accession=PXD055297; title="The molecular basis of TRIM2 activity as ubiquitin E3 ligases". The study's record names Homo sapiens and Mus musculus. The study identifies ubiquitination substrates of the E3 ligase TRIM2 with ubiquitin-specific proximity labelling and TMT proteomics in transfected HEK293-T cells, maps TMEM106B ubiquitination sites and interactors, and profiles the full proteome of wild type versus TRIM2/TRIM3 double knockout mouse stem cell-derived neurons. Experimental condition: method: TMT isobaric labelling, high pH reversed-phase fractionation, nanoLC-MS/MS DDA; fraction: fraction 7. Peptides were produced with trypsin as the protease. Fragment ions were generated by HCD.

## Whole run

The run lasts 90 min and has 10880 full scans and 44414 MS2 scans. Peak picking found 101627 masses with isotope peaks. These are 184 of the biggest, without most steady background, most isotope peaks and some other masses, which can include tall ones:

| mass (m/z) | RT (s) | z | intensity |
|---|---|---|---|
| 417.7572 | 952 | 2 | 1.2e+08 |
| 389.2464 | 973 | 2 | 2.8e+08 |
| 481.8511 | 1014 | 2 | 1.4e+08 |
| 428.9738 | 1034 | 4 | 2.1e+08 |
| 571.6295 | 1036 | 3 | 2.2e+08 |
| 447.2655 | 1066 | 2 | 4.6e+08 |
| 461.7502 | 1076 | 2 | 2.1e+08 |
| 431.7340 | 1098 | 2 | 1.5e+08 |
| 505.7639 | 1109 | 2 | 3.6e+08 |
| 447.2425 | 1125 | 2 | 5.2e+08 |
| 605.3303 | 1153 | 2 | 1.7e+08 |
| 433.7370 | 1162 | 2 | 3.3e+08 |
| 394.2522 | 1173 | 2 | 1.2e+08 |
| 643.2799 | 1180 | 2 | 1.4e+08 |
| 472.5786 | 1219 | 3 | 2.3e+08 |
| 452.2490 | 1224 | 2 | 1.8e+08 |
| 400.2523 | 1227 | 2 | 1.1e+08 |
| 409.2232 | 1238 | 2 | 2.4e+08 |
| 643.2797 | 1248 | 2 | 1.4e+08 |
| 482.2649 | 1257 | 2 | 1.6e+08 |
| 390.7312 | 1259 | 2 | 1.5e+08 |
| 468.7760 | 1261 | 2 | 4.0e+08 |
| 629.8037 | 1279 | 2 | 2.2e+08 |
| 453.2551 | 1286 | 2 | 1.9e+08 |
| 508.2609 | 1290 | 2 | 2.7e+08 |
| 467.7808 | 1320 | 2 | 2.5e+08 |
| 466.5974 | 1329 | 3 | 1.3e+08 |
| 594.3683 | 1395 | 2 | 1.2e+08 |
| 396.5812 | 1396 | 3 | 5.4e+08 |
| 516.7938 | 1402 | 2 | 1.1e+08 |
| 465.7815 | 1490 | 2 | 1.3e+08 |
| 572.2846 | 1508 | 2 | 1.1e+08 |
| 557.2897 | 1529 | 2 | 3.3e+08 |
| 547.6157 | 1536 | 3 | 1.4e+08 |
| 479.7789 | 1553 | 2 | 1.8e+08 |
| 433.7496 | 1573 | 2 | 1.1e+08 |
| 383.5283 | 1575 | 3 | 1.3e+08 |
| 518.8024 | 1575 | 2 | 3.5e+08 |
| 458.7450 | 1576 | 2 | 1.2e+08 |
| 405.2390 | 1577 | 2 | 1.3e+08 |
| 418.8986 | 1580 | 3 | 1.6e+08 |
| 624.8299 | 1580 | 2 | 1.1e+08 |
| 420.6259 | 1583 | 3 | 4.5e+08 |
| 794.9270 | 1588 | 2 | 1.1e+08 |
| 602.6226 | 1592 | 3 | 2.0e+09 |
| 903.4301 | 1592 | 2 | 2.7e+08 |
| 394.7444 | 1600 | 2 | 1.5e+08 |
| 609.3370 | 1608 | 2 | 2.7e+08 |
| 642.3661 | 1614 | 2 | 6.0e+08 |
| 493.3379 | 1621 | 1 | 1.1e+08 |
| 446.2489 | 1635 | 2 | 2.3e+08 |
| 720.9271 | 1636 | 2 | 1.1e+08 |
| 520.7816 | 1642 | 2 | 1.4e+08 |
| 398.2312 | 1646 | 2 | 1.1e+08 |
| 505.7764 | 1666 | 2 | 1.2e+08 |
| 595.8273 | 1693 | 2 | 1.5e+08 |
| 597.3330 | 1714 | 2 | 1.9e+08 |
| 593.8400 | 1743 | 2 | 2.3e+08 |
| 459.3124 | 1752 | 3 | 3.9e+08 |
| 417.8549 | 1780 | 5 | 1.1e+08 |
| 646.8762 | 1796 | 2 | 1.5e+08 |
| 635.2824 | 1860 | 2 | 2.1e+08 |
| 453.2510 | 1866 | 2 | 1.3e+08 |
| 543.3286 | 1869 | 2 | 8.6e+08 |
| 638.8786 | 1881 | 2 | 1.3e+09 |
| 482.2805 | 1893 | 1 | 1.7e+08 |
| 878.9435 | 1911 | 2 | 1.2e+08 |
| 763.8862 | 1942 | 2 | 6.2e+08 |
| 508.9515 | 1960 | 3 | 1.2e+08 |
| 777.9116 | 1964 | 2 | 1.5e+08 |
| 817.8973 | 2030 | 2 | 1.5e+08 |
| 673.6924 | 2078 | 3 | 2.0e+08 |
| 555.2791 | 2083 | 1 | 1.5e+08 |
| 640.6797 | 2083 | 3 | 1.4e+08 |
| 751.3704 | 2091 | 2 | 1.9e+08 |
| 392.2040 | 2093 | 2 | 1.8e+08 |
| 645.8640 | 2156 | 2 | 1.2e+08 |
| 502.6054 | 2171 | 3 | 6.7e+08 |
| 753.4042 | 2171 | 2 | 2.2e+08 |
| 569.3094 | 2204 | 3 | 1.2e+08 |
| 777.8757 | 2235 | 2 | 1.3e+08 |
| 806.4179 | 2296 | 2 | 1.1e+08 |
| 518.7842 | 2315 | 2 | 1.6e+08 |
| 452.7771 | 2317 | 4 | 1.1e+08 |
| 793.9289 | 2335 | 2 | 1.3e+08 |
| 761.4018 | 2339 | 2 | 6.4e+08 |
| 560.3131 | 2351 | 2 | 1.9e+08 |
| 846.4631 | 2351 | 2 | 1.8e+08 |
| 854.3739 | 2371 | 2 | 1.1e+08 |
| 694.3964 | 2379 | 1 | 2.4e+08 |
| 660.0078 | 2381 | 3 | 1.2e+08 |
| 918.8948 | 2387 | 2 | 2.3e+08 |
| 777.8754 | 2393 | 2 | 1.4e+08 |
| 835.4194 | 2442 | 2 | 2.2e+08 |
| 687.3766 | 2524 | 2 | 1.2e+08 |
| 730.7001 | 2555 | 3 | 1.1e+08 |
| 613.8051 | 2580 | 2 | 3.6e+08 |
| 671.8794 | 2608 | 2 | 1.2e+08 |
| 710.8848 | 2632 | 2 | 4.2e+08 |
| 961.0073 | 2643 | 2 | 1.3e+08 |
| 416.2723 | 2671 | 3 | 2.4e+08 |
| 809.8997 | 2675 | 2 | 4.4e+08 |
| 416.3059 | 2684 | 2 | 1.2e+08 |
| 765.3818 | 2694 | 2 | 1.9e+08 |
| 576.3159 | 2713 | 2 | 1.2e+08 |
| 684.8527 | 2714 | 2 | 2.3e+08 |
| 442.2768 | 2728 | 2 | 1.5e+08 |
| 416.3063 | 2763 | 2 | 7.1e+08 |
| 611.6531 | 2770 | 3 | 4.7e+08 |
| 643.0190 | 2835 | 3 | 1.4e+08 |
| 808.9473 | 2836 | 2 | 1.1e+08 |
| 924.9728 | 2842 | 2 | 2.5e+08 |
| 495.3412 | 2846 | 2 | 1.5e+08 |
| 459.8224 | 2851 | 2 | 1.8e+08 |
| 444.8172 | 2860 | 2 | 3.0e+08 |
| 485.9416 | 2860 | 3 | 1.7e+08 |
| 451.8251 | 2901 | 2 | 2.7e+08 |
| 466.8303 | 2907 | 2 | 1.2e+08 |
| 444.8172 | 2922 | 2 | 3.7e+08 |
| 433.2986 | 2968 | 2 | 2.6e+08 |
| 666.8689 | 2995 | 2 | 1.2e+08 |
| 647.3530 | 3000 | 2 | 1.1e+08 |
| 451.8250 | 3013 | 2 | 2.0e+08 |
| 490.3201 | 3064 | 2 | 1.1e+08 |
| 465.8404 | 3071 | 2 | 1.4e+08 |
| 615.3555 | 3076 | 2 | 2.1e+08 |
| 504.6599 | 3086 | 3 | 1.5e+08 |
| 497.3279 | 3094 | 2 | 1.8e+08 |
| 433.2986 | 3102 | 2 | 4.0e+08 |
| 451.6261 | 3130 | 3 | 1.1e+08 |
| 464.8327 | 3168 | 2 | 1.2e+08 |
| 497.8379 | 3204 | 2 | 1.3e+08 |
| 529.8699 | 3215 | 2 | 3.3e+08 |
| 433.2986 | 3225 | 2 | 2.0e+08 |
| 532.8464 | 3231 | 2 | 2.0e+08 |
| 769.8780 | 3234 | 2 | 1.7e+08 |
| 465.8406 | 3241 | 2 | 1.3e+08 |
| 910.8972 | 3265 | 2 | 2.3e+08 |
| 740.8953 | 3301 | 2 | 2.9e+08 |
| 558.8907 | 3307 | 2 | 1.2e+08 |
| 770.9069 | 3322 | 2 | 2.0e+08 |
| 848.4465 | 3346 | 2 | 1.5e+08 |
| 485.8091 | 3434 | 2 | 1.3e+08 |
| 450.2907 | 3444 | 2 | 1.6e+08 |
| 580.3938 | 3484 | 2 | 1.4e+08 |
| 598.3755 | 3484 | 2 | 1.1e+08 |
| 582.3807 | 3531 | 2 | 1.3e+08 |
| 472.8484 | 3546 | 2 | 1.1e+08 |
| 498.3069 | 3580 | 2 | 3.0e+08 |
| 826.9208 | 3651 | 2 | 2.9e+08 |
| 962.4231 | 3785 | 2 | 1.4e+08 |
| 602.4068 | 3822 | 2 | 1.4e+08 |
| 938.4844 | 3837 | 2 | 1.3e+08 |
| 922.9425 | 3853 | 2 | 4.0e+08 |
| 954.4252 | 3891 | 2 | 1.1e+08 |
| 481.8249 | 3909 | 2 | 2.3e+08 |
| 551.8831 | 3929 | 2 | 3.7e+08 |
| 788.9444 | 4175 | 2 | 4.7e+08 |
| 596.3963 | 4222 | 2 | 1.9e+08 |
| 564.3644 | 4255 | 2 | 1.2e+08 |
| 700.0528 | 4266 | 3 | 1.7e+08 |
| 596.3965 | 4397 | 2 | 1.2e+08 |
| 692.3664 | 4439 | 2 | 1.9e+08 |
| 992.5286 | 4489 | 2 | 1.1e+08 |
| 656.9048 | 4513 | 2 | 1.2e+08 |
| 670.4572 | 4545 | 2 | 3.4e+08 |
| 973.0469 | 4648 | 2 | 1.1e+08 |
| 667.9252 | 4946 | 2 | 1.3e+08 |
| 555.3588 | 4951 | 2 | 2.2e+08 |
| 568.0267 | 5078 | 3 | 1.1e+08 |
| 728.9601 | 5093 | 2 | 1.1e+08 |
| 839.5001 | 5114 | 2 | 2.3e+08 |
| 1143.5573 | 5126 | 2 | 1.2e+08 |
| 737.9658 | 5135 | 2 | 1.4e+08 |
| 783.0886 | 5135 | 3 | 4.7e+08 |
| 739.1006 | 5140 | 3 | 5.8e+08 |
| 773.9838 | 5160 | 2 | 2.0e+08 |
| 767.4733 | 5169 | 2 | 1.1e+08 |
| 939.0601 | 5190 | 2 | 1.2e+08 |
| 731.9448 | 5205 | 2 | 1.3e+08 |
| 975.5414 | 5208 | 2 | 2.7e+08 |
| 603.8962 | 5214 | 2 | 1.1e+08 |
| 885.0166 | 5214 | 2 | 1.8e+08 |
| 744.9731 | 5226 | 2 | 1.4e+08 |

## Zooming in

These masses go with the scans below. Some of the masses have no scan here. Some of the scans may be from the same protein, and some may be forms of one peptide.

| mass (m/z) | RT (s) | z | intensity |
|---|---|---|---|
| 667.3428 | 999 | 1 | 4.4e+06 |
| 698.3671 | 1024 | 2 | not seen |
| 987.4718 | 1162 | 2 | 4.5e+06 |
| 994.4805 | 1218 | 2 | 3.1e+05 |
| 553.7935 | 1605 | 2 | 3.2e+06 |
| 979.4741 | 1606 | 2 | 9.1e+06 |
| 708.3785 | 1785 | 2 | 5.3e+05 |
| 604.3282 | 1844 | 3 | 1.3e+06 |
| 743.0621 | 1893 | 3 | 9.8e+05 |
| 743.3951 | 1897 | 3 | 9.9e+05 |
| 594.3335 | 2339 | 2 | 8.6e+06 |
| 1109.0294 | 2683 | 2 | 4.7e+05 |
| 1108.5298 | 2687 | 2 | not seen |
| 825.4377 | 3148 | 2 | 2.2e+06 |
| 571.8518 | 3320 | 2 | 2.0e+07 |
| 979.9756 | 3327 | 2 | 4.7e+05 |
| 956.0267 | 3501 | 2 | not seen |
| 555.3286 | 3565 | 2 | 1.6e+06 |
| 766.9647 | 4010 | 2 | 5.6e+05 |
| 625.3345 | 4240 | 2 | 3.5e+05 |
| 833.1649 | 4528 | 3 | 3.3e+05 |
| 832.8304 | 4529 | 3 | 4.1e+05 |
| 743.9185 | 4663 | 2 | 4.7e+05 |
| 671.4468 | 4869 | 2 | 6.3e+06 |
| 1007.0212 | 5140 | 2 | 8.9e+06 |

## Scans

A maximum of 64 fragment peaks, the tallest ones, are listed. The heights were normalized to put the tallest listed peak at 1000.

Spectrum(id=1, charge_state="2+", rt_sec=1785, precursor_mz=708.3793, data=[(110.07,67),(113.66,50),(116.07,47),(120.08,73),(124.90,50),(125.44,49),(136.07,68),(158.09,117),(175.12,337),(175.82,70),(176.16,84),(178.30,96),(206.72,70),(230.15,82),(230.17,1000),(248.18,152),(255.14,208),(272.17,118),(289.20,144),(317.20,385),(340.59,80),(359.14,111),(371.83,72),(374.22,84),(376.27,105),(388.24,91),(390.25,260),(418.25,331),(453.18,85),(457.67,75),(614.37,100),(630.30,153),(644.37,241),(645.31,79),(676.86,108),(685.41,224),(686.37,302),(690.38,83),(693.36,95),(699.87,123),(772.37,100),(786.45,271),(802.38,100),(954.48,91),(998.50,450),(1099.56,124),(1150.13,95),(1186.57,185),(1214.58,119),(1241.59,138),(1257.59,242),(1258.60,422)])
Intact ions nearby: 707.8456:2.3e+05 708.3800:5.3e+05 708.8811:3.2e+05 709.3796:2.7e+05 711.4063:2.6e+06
Assignments:
mz,ion
175.12,y1
272.17,y2
630.30,y5
802.38,y7
998.50,y9
1099.56,y10
317.20,b1
418.25,b2
614.37,b4
685.41,b5
786.45,b6
158.09,y1-NH3
255.14,y2-NH3
289.20,a1
390.25,a2
699.87,parent-NH3++
359.14,internal TPC[Carbamidomethyl]
230.17,intact tag
Interpretation: [TMT6plex]-STPVATPC[Carbamidomethyl]TPR (99%)
Protein: Trafficking kinesin-binding protein 1 (Trak1, Q6PD31)

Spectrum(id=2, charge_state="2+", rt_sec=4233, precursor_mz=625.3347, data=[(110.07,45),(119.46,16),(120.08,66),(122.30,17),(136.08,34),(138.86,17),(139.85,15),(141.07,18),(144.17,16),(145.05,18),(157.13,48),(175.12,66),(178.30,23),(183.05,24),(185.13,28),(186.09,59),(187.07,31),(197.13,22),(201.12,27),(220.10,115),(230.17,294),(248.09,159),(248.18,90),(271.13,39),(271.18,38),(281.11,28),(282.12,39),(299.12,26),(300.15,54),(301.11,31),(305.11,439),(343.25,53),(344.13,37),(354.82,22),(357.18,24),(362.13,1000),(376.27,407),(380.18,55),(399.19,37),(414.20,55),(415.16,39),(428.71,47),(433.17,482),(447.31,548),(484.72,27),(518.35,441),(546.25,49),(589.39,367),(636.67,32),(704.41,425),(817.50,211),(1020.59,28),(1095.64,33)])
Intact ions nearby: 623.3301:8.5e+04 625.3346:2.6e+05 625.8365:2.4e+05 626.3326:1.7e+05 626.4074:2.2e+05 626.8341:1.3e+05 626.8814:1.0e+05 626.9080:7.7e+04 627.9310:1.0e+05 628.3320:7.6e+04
Assignments: none made
Interpretation: not identified

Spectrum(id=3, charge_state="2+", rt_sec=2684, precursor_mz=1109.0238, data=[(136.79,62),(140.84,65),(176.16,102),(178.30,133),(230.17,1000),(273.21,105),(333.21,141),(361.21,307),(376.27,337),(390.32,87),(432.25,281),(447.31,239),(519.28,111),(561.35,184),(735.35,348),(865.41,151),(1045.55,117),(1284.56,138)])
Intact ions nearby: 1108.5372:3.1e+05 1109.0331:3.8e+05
Assignments:
mz,ion
376.27,y1
447.31,y2
561.35,y3
361.21,b1
432.25,b2
519.28,b3
735.35,b5
1284.56,b10
333.21,a1
230.17,intact tag
Interpretation: [TMT6plex]-MASTDEFGSEEN[Deamidated]QNAK[TMT6plex] (40%); else [TMT6plex]-MASTDEFGSEENQ[Deamidated]NAK[TMT6plex] (30%); else [TMT6plex]-MASTDEFGSEENQN[Deamidated]AK[TMT6plex] (15%); else [TMT6plex]-MASTDEFGSEENQNAK[TMT6plex] isolated at M+1 (5%)
A deamidated peptide is hard to tell from a heavier isotope of the unmodified one.
Protein: Methylcytosine dioxygenase TET3 (Tet3, Q8BG87)

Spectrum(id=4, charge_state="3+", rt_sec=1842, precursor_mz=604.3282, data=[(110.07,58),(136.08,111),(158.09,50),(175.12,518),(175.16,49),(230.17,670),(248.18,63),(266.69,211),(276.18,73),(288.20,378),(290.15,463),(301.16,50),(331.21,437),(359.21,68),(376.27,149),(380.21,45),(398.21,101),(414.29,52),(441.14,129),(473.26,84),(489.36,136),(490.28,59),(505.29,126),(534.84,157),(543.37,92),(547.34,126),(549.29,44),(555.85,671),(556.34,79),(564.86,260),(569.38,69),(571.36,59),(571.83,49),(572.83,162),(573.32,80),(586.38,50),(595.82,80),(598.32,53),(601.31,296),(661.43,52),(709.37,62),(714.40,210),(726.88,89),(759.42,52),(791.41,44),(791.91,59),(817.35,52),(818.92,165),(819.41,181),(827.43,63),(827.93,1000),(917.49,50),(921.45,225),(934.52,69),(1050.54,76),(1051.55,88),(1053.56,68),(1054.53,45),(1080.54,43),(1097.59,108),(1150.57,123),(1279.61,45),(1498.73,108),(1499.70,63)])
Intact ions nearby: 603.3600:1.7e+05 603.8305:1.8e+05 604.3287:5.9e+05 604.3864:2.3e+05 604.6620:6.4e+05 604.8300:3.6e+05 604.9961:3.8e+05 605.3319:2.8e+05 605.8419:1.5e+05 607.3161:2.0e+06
Assignments:
mz,ion
175.12,y1
266.69,y2++
661.43,y3
331.21,y3++
934.52,y6
1097.59,y7
549.29,y7++
726.88,y10++
359.21,b1
473.26,b2
601.31,b3
714.40,b4
1150.57,b8
1279.61,b9
818.92,b10++
158.09,y1-NH3
759.42,y4-NH3
380.21,y4-NH3++
917.49,y6-NH3
1080.54,y7-NH3
573.32,a3
598.32,parent-H2O+++
136.08,Imm-Y
230.17,intact tag
Interpretation: [TMT6plex]-ENQIYSADEK[TMT6plex]R (99%)
Protein: NF-kappa-B-activating protein (Nkap, Q9D0F4) (or a close relative)

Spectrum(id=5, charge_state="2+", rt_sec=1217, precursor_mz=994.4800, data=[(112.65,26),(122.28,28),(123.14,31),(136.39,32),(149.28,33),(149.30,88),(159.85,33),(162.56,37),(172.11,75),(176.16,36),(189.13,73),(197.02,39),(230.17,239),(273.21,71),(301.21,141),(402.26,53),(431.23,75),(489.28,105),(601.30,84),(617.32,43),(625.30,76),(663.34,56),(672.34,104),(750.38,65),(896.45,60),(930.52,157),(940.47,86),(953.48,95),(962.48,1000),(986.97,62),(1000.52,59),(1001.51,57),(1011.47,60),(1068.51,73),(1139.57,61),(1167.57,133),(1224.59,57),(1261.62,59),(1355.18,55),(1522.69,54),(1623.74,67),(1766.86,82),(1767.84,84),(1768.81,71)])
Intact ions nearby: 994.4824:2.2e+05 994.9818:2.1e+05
Assignments:
mz,ion
189.13,y1
431.23,y4
617.32,y6
301.21,b1
402.26,b2
489.28,b3
663.34,b5
750.38,b6
1011.47,b9
1068.51,b10
1167.57,b11
1224.59,b12
172.11,y1-NH3
1261.62,y14-CH4SO
273.21,a1
1139.57,a11
962.48,parent-CH4SO++
230.17,intact tag
Interpretation: [TMT6plex]-ATSSSSSSSGVGM[Oxidation]SVGQGR[Methyl] (90%)
Protein: Lamin-B2 (Lmnb2, P21619)

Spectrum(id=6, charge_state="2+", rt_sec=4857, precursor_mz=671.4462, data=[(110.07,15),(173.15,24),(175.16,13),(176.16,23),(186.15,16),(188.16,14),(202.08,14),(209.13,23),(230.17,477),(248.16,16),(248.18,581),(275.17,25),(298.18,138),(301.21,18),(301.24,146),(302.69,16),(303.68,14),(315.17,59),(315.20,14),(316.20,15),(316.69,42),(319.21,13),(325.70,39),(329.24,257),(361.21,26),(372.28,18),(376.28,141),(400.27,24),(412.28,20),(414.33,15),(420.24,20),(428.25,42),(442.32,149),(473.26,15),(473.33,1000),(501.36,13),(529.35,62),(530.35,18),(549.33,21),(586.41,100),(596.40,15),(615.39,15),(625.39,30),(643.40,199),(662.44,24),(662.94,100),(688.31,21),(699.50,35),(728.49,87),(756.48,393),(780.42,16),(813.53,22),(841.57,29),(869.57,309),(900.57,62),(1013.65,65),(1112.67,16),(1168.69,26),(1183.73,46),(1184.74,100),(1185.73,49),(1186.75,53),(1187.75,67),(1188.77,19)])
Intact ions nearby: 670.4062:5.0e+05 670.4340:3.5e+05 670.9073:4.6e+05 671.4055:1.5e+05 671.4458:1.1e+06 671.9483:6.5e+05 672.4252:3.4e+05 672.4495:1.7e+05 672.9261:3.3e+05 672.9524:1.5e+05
Assignments:
mz,ion
376.28,y1
473.33,y2
586.41,y3
699.50,y4
900.57,y6
1013.65,y7
329.24,b1
442.32,b2
643.40,b4
756.48,b5
869.57,b6
625.39,b4-H2O
301.24,a1
414.33,a2
728.49,a5
841.57,a6
662.44,parent-H2O++
662.94,parent-NH3++
202.08,internal NS
315.17,internal INS
428.25,internal INSL
230.17,intact tag
Interpretation: [TMT6plex]-VINSLLPK[TMT6plex] (60%); else [TMT6plex]-VNISLLPK[TMT6plex] (15%); else anything else (25%)
Two adjacent residues could be the other way round.

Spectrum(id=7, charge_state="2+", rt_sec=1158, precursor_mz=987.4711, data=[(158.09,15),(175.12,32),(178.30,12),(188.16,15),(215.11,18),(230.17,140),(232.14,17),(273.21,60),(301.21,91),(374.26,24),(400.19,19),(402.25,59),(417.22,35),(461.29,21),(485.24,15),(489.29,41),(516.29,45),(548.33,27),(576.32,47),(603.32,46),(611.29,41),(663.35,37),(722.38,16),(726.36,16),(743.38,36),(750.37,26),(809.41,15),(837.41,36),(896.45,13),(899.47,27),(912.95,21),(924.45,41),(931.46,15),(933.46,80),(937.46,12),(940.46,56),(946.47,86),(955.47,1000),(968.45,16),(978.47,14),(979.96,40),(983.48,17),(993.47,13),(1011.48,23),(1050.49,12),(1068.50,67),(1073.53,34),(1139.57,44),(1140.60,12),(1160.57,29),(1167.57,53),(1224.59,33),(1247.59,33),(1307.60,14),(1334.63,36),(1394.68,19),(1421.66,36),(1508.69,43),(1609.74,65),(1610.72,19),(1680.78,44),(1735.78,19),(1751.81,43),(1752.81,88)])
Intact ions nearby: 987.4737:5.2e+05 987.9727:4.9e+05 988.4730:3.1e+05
Relative to scan 5, the neutral mass is about 14.02 Da lighter. The peaks in common include that scan's b2, b3, b5, b6, b9, b10, b11 and b12. Shifted by that mass: that scan's y1 to 175.12, y4 to 417.22, y6 to 603.32.
Assignments:
mz,ion
175.12,y1
232.14,y2
417.22,y4
516.29,y5
603.32,y6
1050.49,y11
301.21,b1
402.25,b2
489.29,b3
576.32,b4
663.35,b5
750.37,b6
837.41,b7
924.45,b8
1011.48,b9
1068.50,b10
1167.57,b11
1224.59,b12
158.09,y1-NH3
215.11,y2-NH3
400.19,y4-NH3
743.38,y8-CH4SO
899.47,y10-CH4SO
1073.53,y12-CH4SO
1247.59,y14-CH4SO
1334.63,y15-CH4SO
1421.66,y16-CH4SO
1508.69,y17-CH4SO
1609.74,y18-CH4SO
993.47,b9-H2O
273.21,a1
374.26,a2
461.29,a3
548.33,a4
896.45,a8
983.48,a9
1139.57,a11
955.47,parent-CH4SO++
978.47,parent-H2O++
230.17,intact tag
Interpretation: [TMT6plex]-ATSSSSSSSGVGM[Oxidation]SVGQGR (99%)
Protein: Lamin-B2 (Lmnb2, P21619)

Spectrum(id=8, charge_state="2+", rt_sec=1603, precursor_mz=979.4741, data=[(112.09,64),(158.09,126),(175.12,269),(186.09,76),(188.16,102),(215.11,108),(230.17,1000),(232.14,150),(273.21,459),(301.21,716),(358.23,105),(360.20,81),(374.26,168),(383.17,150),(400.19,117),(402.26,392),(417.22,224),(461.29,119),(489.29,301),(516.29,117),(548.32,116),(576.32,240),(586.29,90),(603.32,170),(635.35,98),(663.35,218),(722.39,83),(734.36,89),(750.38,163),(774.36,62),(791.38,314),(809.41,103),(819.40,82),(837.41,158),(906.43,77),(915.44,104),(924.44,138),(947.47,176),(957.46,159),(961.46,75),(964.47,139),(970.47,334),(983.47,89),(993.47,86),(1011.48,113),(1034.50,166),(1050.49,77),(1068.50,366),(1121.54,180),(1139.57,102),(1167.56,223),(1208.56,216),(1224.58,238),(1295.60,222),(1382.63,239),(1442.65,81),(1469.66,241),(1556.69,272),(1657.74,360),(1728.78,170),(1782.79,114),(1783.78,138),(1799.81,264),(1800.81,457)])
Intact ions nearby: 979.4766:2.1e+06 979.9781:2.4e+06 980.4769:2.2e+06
Against scan 7, the neutral mass is about 15.99 Da lighter. Recurring here: scan 7's b10, b11, b12, y1, y2, y4, y5 and y6. Shifted by that mass: that scan's y11 to 1034.50.
Assignments:
mz,ion
175.12,y1
232.14,y2
360.20,y3
417.22,y4
516.29,y5
603.32,y6
734.36,y7
791.38,y8
947.47,y10
1034.50,y11
1121.54,y12
1208.56,y13
1295.60,y14
1382.63,y15
1469.66,y16
1556.69,y17
1657.74,y18
301.21,b1
402.26,b2
489.29,b3
576.32,b4
663.35,b5
750.38,b6
837.41,b7
924.44,b8
1011.48,b9
1068.50,b10
1167.56,b11
1224.58,b12
1442.65,b14
158.09,y1-NH3
215.11,y2-NH3
400.19,y4-NH3
586.29,y6-NH3
774.36,y8-NH3
819.40,b7-H2O
906.43,b8-H2O
993.47,b9-H2O
1050.49,b10-H2O
273.21,a1
374.26,a2
461.29,a3
548.32,a4
635.35,a5
722.39,a6
809.41,a7
1139.57,a11
970.47,parent-H2O++
186.09,internal GQ
112.09,Imm-R-NH3
230.17,intact tag
Interpretation: [TMT6plex]-ATSSSSSSSGVGMSVGQGR (99%)
Protein: Lamin-B2 (Lmnb2, P21619)

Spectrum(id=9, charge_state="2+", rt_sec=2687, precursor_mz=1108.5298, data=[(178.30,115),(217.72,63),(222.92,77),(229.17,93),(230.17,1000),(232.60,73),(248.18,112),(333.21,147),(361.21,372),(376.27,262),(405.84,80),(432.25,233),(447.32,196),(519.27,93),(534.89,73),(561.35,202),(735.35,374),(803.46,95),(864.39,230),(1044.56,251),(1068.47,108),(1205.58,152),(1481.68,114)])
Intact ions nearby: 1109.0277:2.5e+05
Assignments:
mz,ion
376.27,y1
447.32,y2
561.35,y3
803.46,y5
1205.58,y9
1481.68,y11
361.21,b1
432.25,b2
519.27,b3
735.35,b5
864.39,b6
1068.47,b8
333.21,a1
230.17,intact tag
Interpretation: [TMT6plex]-MASTDEFGSEENQNAK[TMT6plex] (99%)
Protein: Methylcytosine dioxygenase TET3 (Tet3, Q8BG87)

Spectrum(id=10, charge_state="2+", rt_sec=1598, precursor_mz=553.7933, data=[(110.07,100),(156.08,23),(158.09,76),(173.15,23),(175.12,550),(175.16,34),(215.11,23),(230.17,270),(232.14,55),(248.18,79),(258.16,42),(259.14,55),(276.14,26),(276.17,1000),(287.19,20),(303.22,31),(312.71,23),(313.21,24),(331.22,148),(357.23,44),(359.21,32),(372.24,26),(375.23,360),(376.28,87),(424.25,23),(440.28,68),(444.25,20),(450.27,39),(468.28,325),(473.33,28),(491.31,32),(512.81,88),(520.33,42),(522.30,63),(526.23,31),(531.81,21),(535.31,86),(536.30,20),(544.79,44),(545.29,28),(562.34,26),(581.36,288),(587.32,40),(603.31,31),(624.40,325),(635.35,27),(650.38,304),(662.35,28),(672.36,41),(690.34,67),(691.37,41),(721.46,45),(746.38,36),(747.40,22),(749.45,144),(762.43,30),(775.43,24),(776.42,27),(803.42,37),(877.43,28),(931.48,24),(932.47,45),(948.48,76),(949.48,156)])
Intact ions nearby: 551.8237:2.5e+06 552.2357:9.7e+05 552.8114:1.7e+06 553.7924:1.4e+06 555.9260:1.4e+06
Assignments:
mz,ion
175.12,y1
276.17,y2
375.23,y3
526.23,y4
331.22,b1
468.28,b2
581.36,b3
932.47,b6
158.09,y1-NH3
258.16,y2-H2O
259.14,y2-NH3
357.23,y3-H2O
450.27,b2-H2O
303.22,a1
440.28,a2
544.79,parent-H2O++
110.07,Imm-H
230.17,intact tag
Interpretation: [TMT6plex]-THIC[Trioxidation]VTR (90%)
Protein: Long-chain specific acyl-CoA dehydrogenase, mitochondrial (Acadl, P51174)

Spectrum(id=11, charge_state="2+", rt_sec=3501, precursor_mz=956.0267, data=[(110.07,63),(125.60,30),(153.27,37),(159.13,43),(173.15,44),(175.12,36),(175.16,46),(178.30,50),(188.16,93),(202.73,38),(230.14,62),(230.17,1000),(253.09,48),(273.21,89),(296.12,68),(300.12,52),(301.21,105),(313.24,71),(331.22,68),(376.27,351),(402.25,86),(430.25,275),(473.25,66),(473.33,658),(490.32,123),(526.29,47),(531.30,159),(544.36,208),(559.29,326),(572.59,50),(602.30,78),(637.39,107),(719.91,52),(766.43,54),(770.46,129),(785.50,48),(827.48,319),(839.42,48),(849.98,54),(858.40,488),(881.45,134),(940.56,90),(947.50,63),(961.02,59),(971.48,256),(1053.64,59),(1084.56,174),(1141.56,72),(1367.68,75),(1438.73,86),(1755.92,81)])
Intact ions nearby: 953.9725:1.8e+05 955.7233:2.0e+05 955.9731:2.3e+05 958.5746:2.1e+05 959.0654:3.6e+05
Assignments:
mz,ion
376.27,y1
473.33,y2
544.36,y3
770.46,y5
827.48,y6
940.56,y7
1053.64,y8
301.21,b1
430.25,b2
559.29,b3
858.40,b6
971.48,b7
1084.56,b8
1367.68,b11
1438.73,b12
273.21,a1
402.25,a2
531.30,a3
300.12,internal PSD
230.17,intact tag
Interpretation: [TMT6plex]-AEEPSDLIGPEAPK[TMT6plex] (99%)
Protein: NF-kappa-B-activating protein (Nkap, Q9D0F4)

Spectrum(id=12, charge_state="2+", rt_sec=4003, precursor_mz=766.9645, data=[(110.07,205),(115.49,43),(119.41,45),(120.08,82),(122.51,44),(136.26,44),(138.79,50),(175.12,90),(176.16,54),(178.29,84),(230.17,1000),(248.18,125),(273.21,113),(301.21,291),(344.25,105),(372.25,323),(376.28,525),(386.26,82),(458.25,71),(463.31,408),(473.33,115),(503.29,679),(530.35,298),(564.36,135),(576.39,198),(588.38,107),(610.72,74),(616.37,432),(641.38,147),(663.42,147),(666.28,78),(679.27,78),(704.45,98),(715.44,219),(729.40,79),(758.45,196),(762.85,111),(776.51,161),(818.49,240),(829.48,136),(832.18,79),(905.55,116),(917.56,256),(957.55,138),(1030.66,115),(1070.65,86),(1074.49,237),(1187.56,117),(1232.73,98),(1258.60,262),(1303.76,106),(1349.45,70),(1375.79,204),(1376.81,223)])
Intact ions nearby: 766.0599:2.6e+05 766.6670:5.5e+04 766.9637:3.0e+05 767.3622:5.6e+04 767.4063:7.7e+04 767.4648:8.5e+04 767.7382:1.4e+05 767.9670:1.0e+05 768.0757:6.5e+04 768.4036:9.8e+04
Assignments:
mz,ion
376.28,y1
463.31,y2
576.39,y3
704.45,y4
818.49,y5
917.56,y6
1232.73,y9
301.21,b1
372.25,b2
503.29,b3
616.37,b4
715.44,b5
829.48,b6
273.21,a1
344.25,a2
588.38,a4
758.45,parent-NH3++
458.25,internal MIVN
230.17,intact tag
Interpretation: [TMT6plex]-AAMIVNQLSK[TMT6plex] (99%)
Protein: Junction plakoglobin (Jup, Q02257)

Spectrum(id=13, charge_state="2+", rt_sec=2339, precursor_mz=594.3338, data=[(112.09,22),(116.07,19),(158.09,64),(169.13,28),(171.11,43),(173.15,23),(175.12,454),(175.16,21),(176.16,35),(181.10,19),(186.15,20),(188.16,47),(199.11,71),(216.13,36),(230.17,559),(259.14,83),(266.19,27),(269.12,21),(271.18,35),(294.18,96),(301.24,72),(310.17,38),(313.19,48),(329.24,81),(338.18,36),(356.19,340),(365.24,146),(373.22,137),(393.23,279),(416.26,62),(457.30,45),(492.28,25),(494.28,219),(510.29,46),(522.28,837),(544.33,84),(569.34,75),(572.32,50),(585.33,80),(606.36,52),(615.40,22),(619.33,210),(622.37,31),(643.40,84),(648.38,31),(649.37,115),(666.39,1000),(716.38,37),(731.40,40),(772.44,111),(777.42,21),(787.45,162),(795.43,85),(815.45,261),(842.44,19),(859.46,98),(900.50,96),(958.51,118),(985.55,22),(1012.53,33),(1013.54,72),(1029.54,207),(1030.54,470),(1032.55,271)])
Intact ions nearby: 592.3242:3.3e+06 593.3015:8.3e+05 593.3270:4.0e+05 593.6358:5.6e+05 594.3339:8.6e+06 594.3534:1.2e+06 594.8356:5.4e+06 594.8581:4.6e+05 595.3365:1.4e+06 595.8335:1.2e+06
Assignments:
mz,ion
175.12,y1
373.22,y3
569.34,y5
666.39,y6
795.43,y7
393.23,b1
522.28,b2
619.33,b3
716.38,b4
815.45,b5
158.09,y1-NH3
259.14,y2-NH3
356.19,y3-NH3
648.38,y6-H2O
649.37,y6-NH3
777.42,y7-H2O
365.24,a1
494.28,a2
787.45,a5
585.33,parent-H2O++
171.11,internal PT-CO
181.10,internal PT-H2O
199.11,internal PT
294.18,internal PPV
492.28,internal PPVPT
112.09,Imm-R-NH3
230.17,intact tag
Interpretation: [TMT6plex]-YEPPVPTR (99%)
Protein: 26S proteasome regulatory subunit 4 (Psmc1, P62192)
Probable co-eluting peptide: [TMT6plex]-VQSVEQIR (2+, m/z 594.35): y3 416.26, b2 457.30, b3 544.33, b4 643.40, y6 731.40, b5 772.44, y7 859.46, b6 900.50

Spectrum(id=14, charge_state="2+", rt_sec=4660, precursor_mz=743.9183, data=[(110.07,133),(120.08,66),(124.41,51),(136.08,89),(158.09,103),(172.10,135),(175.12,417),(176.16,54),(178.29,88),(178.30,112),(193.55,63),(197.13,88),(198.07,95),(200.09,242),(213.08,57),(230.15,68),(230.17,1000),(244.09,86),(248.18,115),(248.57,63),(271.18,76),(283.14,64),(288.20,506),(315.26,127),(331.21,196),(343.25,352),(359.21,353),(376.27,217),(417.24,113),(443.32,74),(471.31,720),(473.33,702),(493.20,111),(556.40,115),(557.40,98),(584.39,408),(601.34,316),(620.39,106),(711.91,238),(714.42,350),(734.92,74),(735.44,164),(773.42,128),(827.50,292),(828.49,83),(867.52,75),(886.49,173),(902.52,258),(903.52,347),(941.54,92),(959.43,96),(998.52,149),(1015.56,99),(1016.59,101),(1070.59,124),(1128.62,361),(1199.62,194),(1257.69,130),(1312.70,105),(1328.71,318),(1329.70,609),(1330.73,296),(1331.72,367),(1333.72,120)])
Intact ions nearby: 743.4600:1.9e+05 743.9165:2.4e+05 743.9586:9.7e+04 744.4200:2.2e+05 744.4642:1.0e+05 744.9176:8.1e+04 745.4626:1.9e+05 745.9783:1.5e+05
Assignments:
mz,ion
175.12,y1
288.20,y2
417.24,y3
773.42,y6
886.49,y7
1128.62,y9
359.21,b1
601.34,b3
714.42,b4
827.50,b5
941.54,b6
1070.59,b7
1199.62,b8
1312.70,b9
158.09,y1-NH3
271.18,y2-NH3
998.52,y8-NH3
331.21,a1
230.17,intact tag
Interpretation: [TMT6plex]-ELELLNEELR (99%)
Protein: E3 ubiquitin-protein ligase PDZRN3 (Pdzrn3, Q69ZS0)

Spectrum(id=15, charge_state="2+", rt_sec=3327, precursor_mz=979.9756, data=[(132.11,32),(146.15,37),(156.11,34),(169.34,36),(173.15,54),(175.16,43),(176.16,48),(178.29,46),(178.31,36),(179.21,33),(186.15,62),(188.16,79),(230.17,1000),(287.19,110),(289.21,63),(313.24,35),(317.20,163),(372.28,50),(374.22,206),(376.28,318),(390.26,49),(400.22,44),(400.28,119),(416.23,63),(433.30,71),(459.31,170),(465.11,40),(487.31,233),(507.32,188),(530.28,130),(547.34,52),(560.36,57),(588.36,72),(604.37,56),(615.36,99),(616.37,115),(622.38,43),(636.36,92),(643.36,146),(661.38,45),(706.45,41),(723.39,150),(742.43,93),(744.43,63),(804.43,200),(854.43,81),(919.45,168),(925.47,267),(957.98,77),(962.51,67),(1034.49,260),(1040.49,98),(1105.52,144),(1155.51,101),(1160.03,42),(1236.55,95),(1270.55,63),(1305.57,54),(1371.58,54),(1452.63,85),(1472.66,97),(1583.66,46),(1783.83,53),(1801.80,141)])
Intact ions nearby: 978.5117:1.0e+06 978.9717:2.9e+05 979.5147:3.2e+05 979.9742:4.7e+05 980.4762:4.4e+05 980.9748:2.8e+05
Assignments:
mz,ion
376.28,y1
507.32,y2
636.36,y3
723.39,y4
854.43,y5
925.47,y6
1040.49,y7
1155.51,y8
1270.55,y9
1371.58,y10
1472.66,y11
317.20,b1
374.22,b2
487.31,b3
588.36,b4
804.43,b6
919.45,b7
1034.49,b8
1105.52,b9
1236.55,b10
1452.63,b12
1583.66,b13
1305.57,b11-H2O
289.21,a1
459.31,a3
560.36,a4
230.17,intact tag
Interpretation: [TMT6plex]-SGLTTDDDAMSEMK[TMT6plex] (99%)
Protein: E3 ubiquitin-protein ligase PDZRN3 (Pdzrn3, Q69ZS0)

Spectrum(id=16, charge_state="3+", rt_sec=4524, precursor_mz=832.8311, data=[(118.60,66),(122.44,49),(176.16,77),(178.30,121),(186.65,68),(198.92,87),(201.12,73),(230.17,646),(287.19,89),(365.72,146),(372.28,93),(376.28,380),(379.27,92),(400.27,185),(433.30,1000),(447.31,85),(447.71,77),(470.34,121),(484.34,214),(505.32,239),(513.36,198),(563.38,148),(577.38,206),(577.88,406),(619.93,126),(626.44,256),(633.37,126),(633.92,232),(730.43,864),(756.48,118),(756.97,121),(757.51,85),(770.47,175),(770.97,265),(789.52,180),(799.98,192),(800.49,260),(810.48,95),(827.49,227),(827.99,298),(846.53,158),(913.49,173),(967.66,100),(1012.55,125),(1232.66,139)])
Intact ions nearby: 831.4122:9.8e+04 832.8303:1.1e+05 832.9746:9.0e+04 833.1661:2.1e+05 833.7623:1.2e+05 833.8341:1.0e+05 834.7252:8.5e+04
Assignments:
mz,ion
376.28,y1
505.32,y2
633.37,y3
730.43,y4
365.72,y4++
287.19,b1
400.27,b2
379.27,b3++
967.66,b5
484.34,b5++
577.38,b6++
633.92,b7++
770.47,b10++
827.49,b11++
372.28,a2
230.17,intact tag
770.97,b10++ isotope
827.99,b11++ isotope
Interpretation: [TMT6plex]-GIK[TMT6plex]PIWISGENIPQEK[TMT6plex] (99%)
Protein: Programmed cell death protein 2 (Pdcd2, P46718)

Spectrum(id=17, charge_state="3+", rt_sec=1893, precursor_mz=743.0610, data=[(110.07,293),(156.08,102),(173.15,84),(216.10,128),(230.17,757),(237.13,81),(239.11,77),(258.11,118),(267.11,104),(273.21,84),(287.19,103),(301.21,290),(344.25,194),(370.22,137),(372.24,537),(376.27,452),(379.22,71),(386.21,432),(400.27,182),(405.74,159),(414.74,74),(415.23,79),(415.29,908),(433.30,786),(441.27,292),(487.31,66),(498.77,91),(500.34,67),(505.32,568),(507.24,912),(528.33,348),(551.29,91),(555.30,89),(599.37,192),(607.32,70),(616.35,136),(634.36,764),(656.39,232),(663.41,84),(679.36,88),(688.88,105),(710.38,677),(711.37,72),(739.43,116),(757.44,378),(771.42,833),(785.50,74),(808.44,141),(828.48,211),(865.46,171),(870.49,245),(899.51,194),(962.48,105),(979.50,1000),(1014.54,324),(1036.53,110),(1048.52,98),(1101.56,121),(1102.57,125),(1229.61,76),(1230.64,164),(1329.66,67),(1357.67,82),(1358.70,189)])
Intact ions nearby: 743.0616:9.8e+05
Assignments:
mz,ion
376.27,y1
505.32,y2
634.36,y3
771.42,y4
386.21,y4++
870.49,y5
607.32,y8++
287.19,b1
400.27,b2
528.33,b3
599.37,b4
656.39,b5
757.44,b6
828.48,b7
899.51,b8
1014.54,b9
1101.56,b10
487.31,y2-H2O
616.35,y3-H2O
962.48,y16-NH3++
739.43,b6-H2O
500.34,a3
216.10,internal SQ
237.13,internal VH
239.11,internal HE-CO
258.11,internal AAD
267.11,internal HE
110.07,Imm-H
230.17,intact tag
1102.57,b10 isotope
Interpretation: [TMT6plex]-GLQAGTAADSQQVHEEK[TMT6plex] (99%)
Protein: Fanconi anemia group D2 protein homolog (Fancd2, Q80V62)

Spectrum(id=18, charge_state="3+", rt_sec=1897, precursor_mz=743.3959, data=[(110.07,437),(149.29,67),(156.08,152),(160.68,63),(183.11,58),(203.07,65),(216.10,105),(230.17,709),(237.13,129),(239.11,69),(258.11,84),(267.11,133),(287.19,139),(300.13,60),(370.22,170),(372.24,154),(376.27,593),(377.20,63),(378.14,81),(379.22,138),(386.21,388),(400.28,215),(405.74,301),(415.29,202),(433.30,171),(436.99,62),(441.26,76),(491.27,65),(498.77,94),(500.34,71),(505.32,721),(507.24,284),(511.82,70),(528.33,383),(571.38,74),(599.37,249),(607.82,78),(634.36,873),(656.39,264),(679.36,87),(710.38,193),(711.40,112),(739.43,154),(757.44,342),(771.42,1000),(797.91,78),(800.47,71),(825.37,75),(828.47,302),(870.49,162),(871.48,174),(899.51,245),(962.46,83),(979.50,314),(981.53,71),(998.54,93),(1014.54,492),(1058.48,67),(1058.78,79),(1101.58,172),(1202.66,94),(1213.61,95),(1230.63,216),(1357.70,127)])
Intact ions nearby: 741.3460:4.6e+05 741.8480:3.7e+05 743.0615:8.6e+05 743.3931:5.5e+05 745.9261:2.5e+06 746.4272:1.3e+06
Assignments:
mz,ion
376.27,y1
505.32,y2
634.36,y3
771.42,y4
386.21,y4++
870.49,y5
998.54,y6
287.19,b1
400.28,b2
528.33,b3
599.37,b4
656.39,b5
757.44,b6
828.47,b7
899.51,b8
1014.54,b9
1101.58,b10
1357.70,b12
377.20,y4-H2O++
491.27,y6-NH3++
739.43,b6-H2O
500.34,a3
571.38,a4
203.07,internal DS
216.10,internal SQ
237.13,internal VH
239.11,internal HE-CO
258.11,internal AAD
267.11,internal HE
110.07,Imm-H
230.17,intact tag
Interpretation: [TMT6plex]-GLQAGTAADSQQVHEEK[TMT6plex] isolated at M+1 (99%)
Protein: Fanconi anemia group D2 protein homolog (Fancd2, Q80V62)

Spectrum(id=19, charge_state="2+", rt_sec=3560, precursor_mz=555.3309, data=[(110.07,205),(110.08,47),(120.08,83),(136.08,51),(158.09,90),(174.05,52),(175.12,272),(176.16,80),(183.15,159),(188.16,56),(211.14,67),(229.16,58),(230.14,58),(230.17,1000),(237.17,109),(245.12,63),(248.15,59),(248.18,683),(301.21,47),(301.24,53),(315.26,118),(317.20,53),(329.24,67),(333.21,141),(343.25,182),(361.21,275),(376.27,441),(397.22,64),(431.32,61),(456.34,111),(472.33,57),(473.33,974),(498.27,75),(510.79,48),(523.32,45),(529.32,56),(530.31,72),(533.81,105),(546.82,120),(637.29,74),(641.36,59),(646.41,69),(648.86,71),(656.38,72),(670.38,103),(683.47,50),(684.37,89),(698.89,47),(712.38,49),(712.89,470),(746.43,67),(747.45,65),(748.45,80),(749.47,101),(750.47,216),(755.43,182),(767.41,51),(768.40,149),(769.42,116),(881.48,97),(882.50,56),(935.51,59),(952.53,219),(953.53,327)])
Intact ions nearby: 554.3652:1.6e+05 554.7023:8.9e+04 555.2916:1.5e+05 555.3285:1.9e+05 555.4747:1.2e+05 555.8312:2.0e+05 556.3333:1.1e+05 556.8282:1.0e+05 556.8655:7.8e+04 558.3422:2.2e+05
Assignments:
mz,ion
175.12,y1
767.41,y7
343.25,b1
456.34,b2
158.09,y1-NH3
245.12,y2-NH3
637.29,y6-NH3
315.26,a1
546.82,parent-NH3++
120.08,Imm-F
230.17,intact tag
Interpretation: [TMT6plex]-LLSTGFSR (30%); else [TMT6plex]-LLW[Trp->Kynurenin]TTSR (20%); else [TMT6plex]-LLQSTYR (5%); else anything else (45%)
Different peptides fit this precursor.

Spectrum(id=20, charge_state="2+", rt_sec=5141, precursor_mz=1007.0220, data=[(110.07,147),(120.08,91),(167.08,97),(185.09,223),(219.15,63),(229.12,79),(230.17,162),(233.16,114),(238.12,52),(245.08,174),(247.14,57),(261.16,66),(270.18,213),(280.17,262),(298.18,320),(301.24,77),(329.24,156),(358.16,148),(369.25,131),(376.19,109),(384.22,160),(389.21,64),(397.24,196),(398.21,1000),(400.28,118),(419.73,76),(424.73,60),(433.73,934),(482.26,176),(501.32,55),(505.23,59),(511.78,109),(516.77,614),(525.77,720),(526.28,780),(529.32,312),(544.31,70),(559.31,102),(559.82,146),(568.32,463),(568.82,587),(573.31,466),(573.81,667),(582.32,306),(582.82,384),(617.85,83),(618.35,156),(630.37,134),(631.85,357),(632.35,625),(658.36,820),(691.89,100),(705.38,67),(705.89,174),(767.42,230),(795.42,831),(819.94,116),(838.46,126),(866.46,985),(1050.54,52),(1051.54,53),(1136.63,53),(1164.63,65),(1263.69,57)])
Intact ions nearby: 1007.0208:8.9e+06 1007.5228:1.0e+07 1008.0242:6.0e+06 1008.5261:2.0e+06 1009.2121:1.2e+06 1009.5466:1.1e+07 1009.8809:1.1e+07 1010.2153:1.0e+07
Assignments:
mz,ion
329.24,b1
400.28,b2
529.32,b3
658.36,b4
795.42,b5
866.46,b6
1050.54,b8
525.77,b8++
582.32,b9++
631.85,b10++
705.38,b11++
229.12,y2-H2O
358.16,y3-H2O
516.77,b8-H2O++
573.31,b9-H2O++
301.24,a1
501.32,a3
630.37,a4
767.42,a5
838.46,a6
280.17,internal PSI-H2O
298.18,internal PSI
376.19,internal FID
397.24,internal PSIV
505.23,internal FIDE
544.31,internal PSIVF
110.07,Imm-H
120.08,Imm-F
230.17,intact tag
526.28,b8++ isotope
582.82,b9++ isotope
1051.54,b8 isotope
Interpretation: [TMT6plex]-VAEEHAPSIVFIDEID (99%)
Protein: 26S proteasome regulatory subunit 4 (Psmc1, P62192)

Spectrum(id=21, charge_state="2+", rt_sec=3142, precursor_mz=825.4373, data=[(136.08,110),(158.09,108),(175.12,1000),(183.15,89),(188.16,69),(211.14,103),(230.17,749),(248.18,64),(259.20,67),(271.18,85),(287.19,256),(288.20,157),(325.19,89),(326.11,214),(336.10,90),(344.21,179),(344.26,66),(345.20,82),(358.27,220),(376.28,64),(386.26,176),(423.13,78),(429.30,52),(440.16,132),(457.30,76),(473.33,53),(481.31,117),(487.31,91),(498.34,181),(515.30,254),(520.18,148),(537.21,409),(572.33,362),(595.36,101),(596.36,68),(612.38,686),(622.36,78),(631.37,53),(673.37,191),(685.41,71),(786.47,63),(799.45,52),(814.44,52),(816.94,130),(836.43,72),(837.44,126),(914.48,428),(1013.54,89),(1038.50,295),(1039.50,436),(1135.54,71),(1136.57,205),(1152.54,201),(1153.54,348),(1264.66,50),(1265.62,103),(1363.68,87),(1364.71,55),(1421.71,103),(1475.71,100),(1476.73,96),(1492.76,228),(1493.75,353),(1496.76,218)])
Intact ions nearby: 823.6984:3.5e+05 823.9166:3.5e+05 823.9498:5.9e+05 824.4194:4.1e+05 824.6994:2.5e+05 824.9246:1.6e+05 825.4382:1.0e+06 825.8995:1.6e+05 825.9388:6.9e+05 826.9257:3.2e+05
Assignments:
mz,ion
175.12,y1
288.20,y2
498.34,y4
612.38,y5
814.44,y7
1363.68,y12
287.19,b1
386.26,b2
515.30,b3
572.33,b4
673.37,b5
836.43,b6
1038.50,b8
1152.54,b9
158.09,y1-NH3
271.18,y2-NH3
481.31,y4-NH3
595.36,y5-NH3
259.20,a1
358.27,a2
487.31,a3
816.94,parent-NH3++
183.15,internal PI-CO
211.14,internal PI
325.19,internal NPI
136.08,Imm-Y
230.17,intact tag
Interpretation: [TMT6plex]-GVEGTYSDNPIIR (99%)
Protein: N-acetylglucosamine-1-phosphotransferase subunits alpha/beta (Gnptab, Q69ZN6)

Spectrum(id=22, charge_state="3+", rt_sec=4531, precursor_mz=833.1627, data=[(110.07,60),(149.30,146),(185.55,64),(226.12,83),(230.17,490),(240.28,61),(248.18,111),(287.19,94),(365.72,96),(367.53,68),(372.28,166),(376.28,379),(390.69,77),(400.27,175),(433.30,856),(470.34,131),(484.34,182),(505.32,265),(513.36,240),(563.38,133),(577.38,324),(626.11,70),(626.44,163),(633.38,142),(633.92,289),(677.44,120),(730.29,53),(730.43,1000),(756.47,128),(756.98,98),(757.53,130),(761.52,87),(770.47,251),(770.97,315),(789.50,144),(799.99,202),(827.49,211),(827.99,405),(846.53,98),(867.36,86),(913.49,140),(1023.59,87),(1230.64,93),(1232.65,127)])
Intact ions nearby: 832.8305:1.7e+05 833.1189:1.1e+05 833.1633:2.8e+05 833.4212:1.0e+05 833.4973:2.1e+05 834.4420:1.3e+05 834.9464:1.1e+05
Assignments:
mz,ion
376.28,y1
505.32,y2
633.38,y3
730.43,y4
365.72,y4++
1230.64,y9
287.19,b1
400.27,b2
757.53,b3
484.34,b5++
577.38,b6++
633.92,b7++
677.44,b8++
770.47,b10++
827.49,b11++
372.28,a2
226.12,internal PQ
230.17,intact tag
770.97,b10++ isotope
827.99,b11++ isotope
Interpretation: [TMT6plex]-GIK[TMT6plex]PIWISGENIPQEK[TMT6plex] isolated at M+1 (98%)
Protein: Programmed cell death protein 2 (Pdcd2, P46718)

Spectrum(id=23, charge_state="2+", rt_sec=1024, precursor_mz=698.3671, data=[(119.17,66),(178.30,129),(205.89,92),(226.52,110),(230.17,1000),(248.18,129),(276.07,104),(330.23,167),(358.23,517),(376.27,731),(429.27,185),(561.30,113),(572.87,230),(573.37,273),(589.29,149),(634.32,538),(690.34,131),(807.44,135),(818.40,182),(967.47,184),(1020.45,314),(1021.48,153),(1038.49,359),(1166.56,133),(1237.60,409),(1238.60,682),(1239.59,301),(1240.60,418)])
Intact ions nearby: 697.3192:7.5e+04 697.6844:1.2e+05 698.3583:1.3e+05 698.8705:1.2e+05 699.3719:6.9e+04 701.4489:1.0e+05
Assignments:
mz,ion
376.27,y1
807.44,y5
967.47,y6
1038.49,y7
358.23,b1
429.27,b2
589.29,b3
690.34,b4
818.40,b5
1020.45,b7
1021.48,y7-NH3
330.23,a1
561.30,a3
230.17,intact tag
Interpretation: [TMT6plex]-QAC[Carbamidomethyl]TQSDK[TMT6plex] (99%)
Protein: Programmed cell death protein 2 (Pdcd2, P46718)

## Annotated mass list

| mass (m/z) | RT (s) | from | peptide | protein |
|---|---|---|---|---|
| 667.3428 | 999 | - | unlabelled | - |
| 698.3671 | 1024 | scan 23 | [TMT6plex]-QAC[Carbamidomethyl]TQSDK[TMT6plex] | Pdcd2 |
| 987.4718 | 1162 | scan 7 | [TMT6plex]-ATSSSSSSSGVGM[Oxidation]SVGQGR | Lmnb2 |
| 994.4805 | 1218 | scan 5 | [TMT6plex]-ATSSSSSSSGVGM[Oxidation]SVGQGR[Methyl] | Lmnb2 |
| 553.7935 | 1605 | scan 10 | [TMT6plex]-THIC[Trioxidation]VTR | Acadl |
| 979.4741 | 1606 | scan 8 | [TMT6plex]-ATSSSSSSSGVGMSVGQGR | Lmnb2 |
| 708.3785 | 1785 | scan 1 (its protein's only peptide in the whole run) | [TMT6plex]-STPVATPC[Carbamidomethyl]TPR | Trak1 (rests on one peptide) |
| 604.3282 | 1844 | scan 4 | [TMT6plex]-ENQIYSADEK[TMT6plex]R | Nkap (or a close relative) |
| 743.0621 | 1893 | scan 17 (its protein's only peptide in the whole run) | [TMT6plex]-GLQAGTAADSQQVHEEK[TMT6plex] | Fancd2 (rests on one peptide) |
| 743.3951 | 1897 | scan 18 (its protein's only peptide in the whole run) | [TMT6plex]-GLQAGTAADSQQVHEEK[TMT6plex] isolated at M+1 | Fancd2 (rests on one peptide) |
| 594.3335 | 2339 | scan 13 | [TMT6plex]-YEPPVPTR | Psmc1 |
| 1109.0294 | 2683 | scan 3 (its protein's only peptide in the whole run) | [TMT6plex]-MASTDEFGSEEN[Deamidated]QNAK[TMT6plex] (uncertain) | Tet3 (rests on one peptide) |
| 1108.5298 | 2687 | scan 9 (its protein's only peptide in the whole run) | [TMT6plex]-MASTDEFGSEENQNAK[TMT6plex] | Tet3 (rests on one peptide) |
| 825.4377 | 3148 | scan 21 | [TMT6plex]-GVEGTYSDNPIIR | Gnptab |
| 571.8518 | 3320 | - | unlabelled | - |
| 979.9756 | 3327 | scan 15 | [TMT6plex]-SGLTTDDDAMSEMK[TMT6plex] | Pdzrn3 |
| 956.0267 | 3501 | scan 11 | [TMT6plex]-AEEPSDLIGPEAPK[TMT6plex] | Nkap |
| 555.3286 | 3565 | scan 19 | [TMT6plex]-LLSTGFSR (only a guess) | - |
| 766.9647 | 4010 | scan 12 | [TMT6plex]-AAMIVNQLSK[TMT6plex] | Jup |
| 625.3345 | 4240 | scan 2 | unlabelled | - |
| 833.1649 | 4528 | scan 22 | [TMT6plex]-GIK[TMT6plex]PIWISGENIPQEK[TMT6plex] isolated at M+1 | Pdcd2 |
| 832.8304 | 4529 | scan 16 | [TMT6plex]-GIK[TMT6plex]PIWISGENIPQEK[TMT6plex] | Pdcd2 |
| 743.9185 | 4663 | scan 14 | [TMT6plex]-ELELLNEELR | Pdzrn3 |
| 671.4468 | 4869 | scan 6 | [TMT6plex]-VINSLLPK[TMT6plex] (uncertain) | - |
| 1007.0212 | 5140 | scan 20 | [TMT6plex]-VAEEHAPSIVFIDEID | Psmc1 |

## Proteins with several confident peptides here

- Scans 4 and 11: 2 peptides of NF-kappa-B-activating protein (Nkap, Q9D0F4). These scans cover residues 284-297 and 370-380 of its 415 residues. 1 of the peptides could also come from a close relative.
- Scans 13 and 20: 2 peptides of 26S proteasome regulatory subunit 4 (Psmc1, P62192). These scans cover residues 25-32 and 273-288 of its 440 residues.
- Scans 14 and 15: 2 peptides of E3 ubiquitin-protein ligase PDZRN3 (Pdzrn3, Q69ZS0). These scans cover residues 685-694 and 952-965 of its 1063 residues.
- Scans 16, 22 and 23: 2 peptides of Programmed cell death protein 2 (Pdcd2, P46718). These scans cover residues 169-176 and 260-275 of its 343 residues.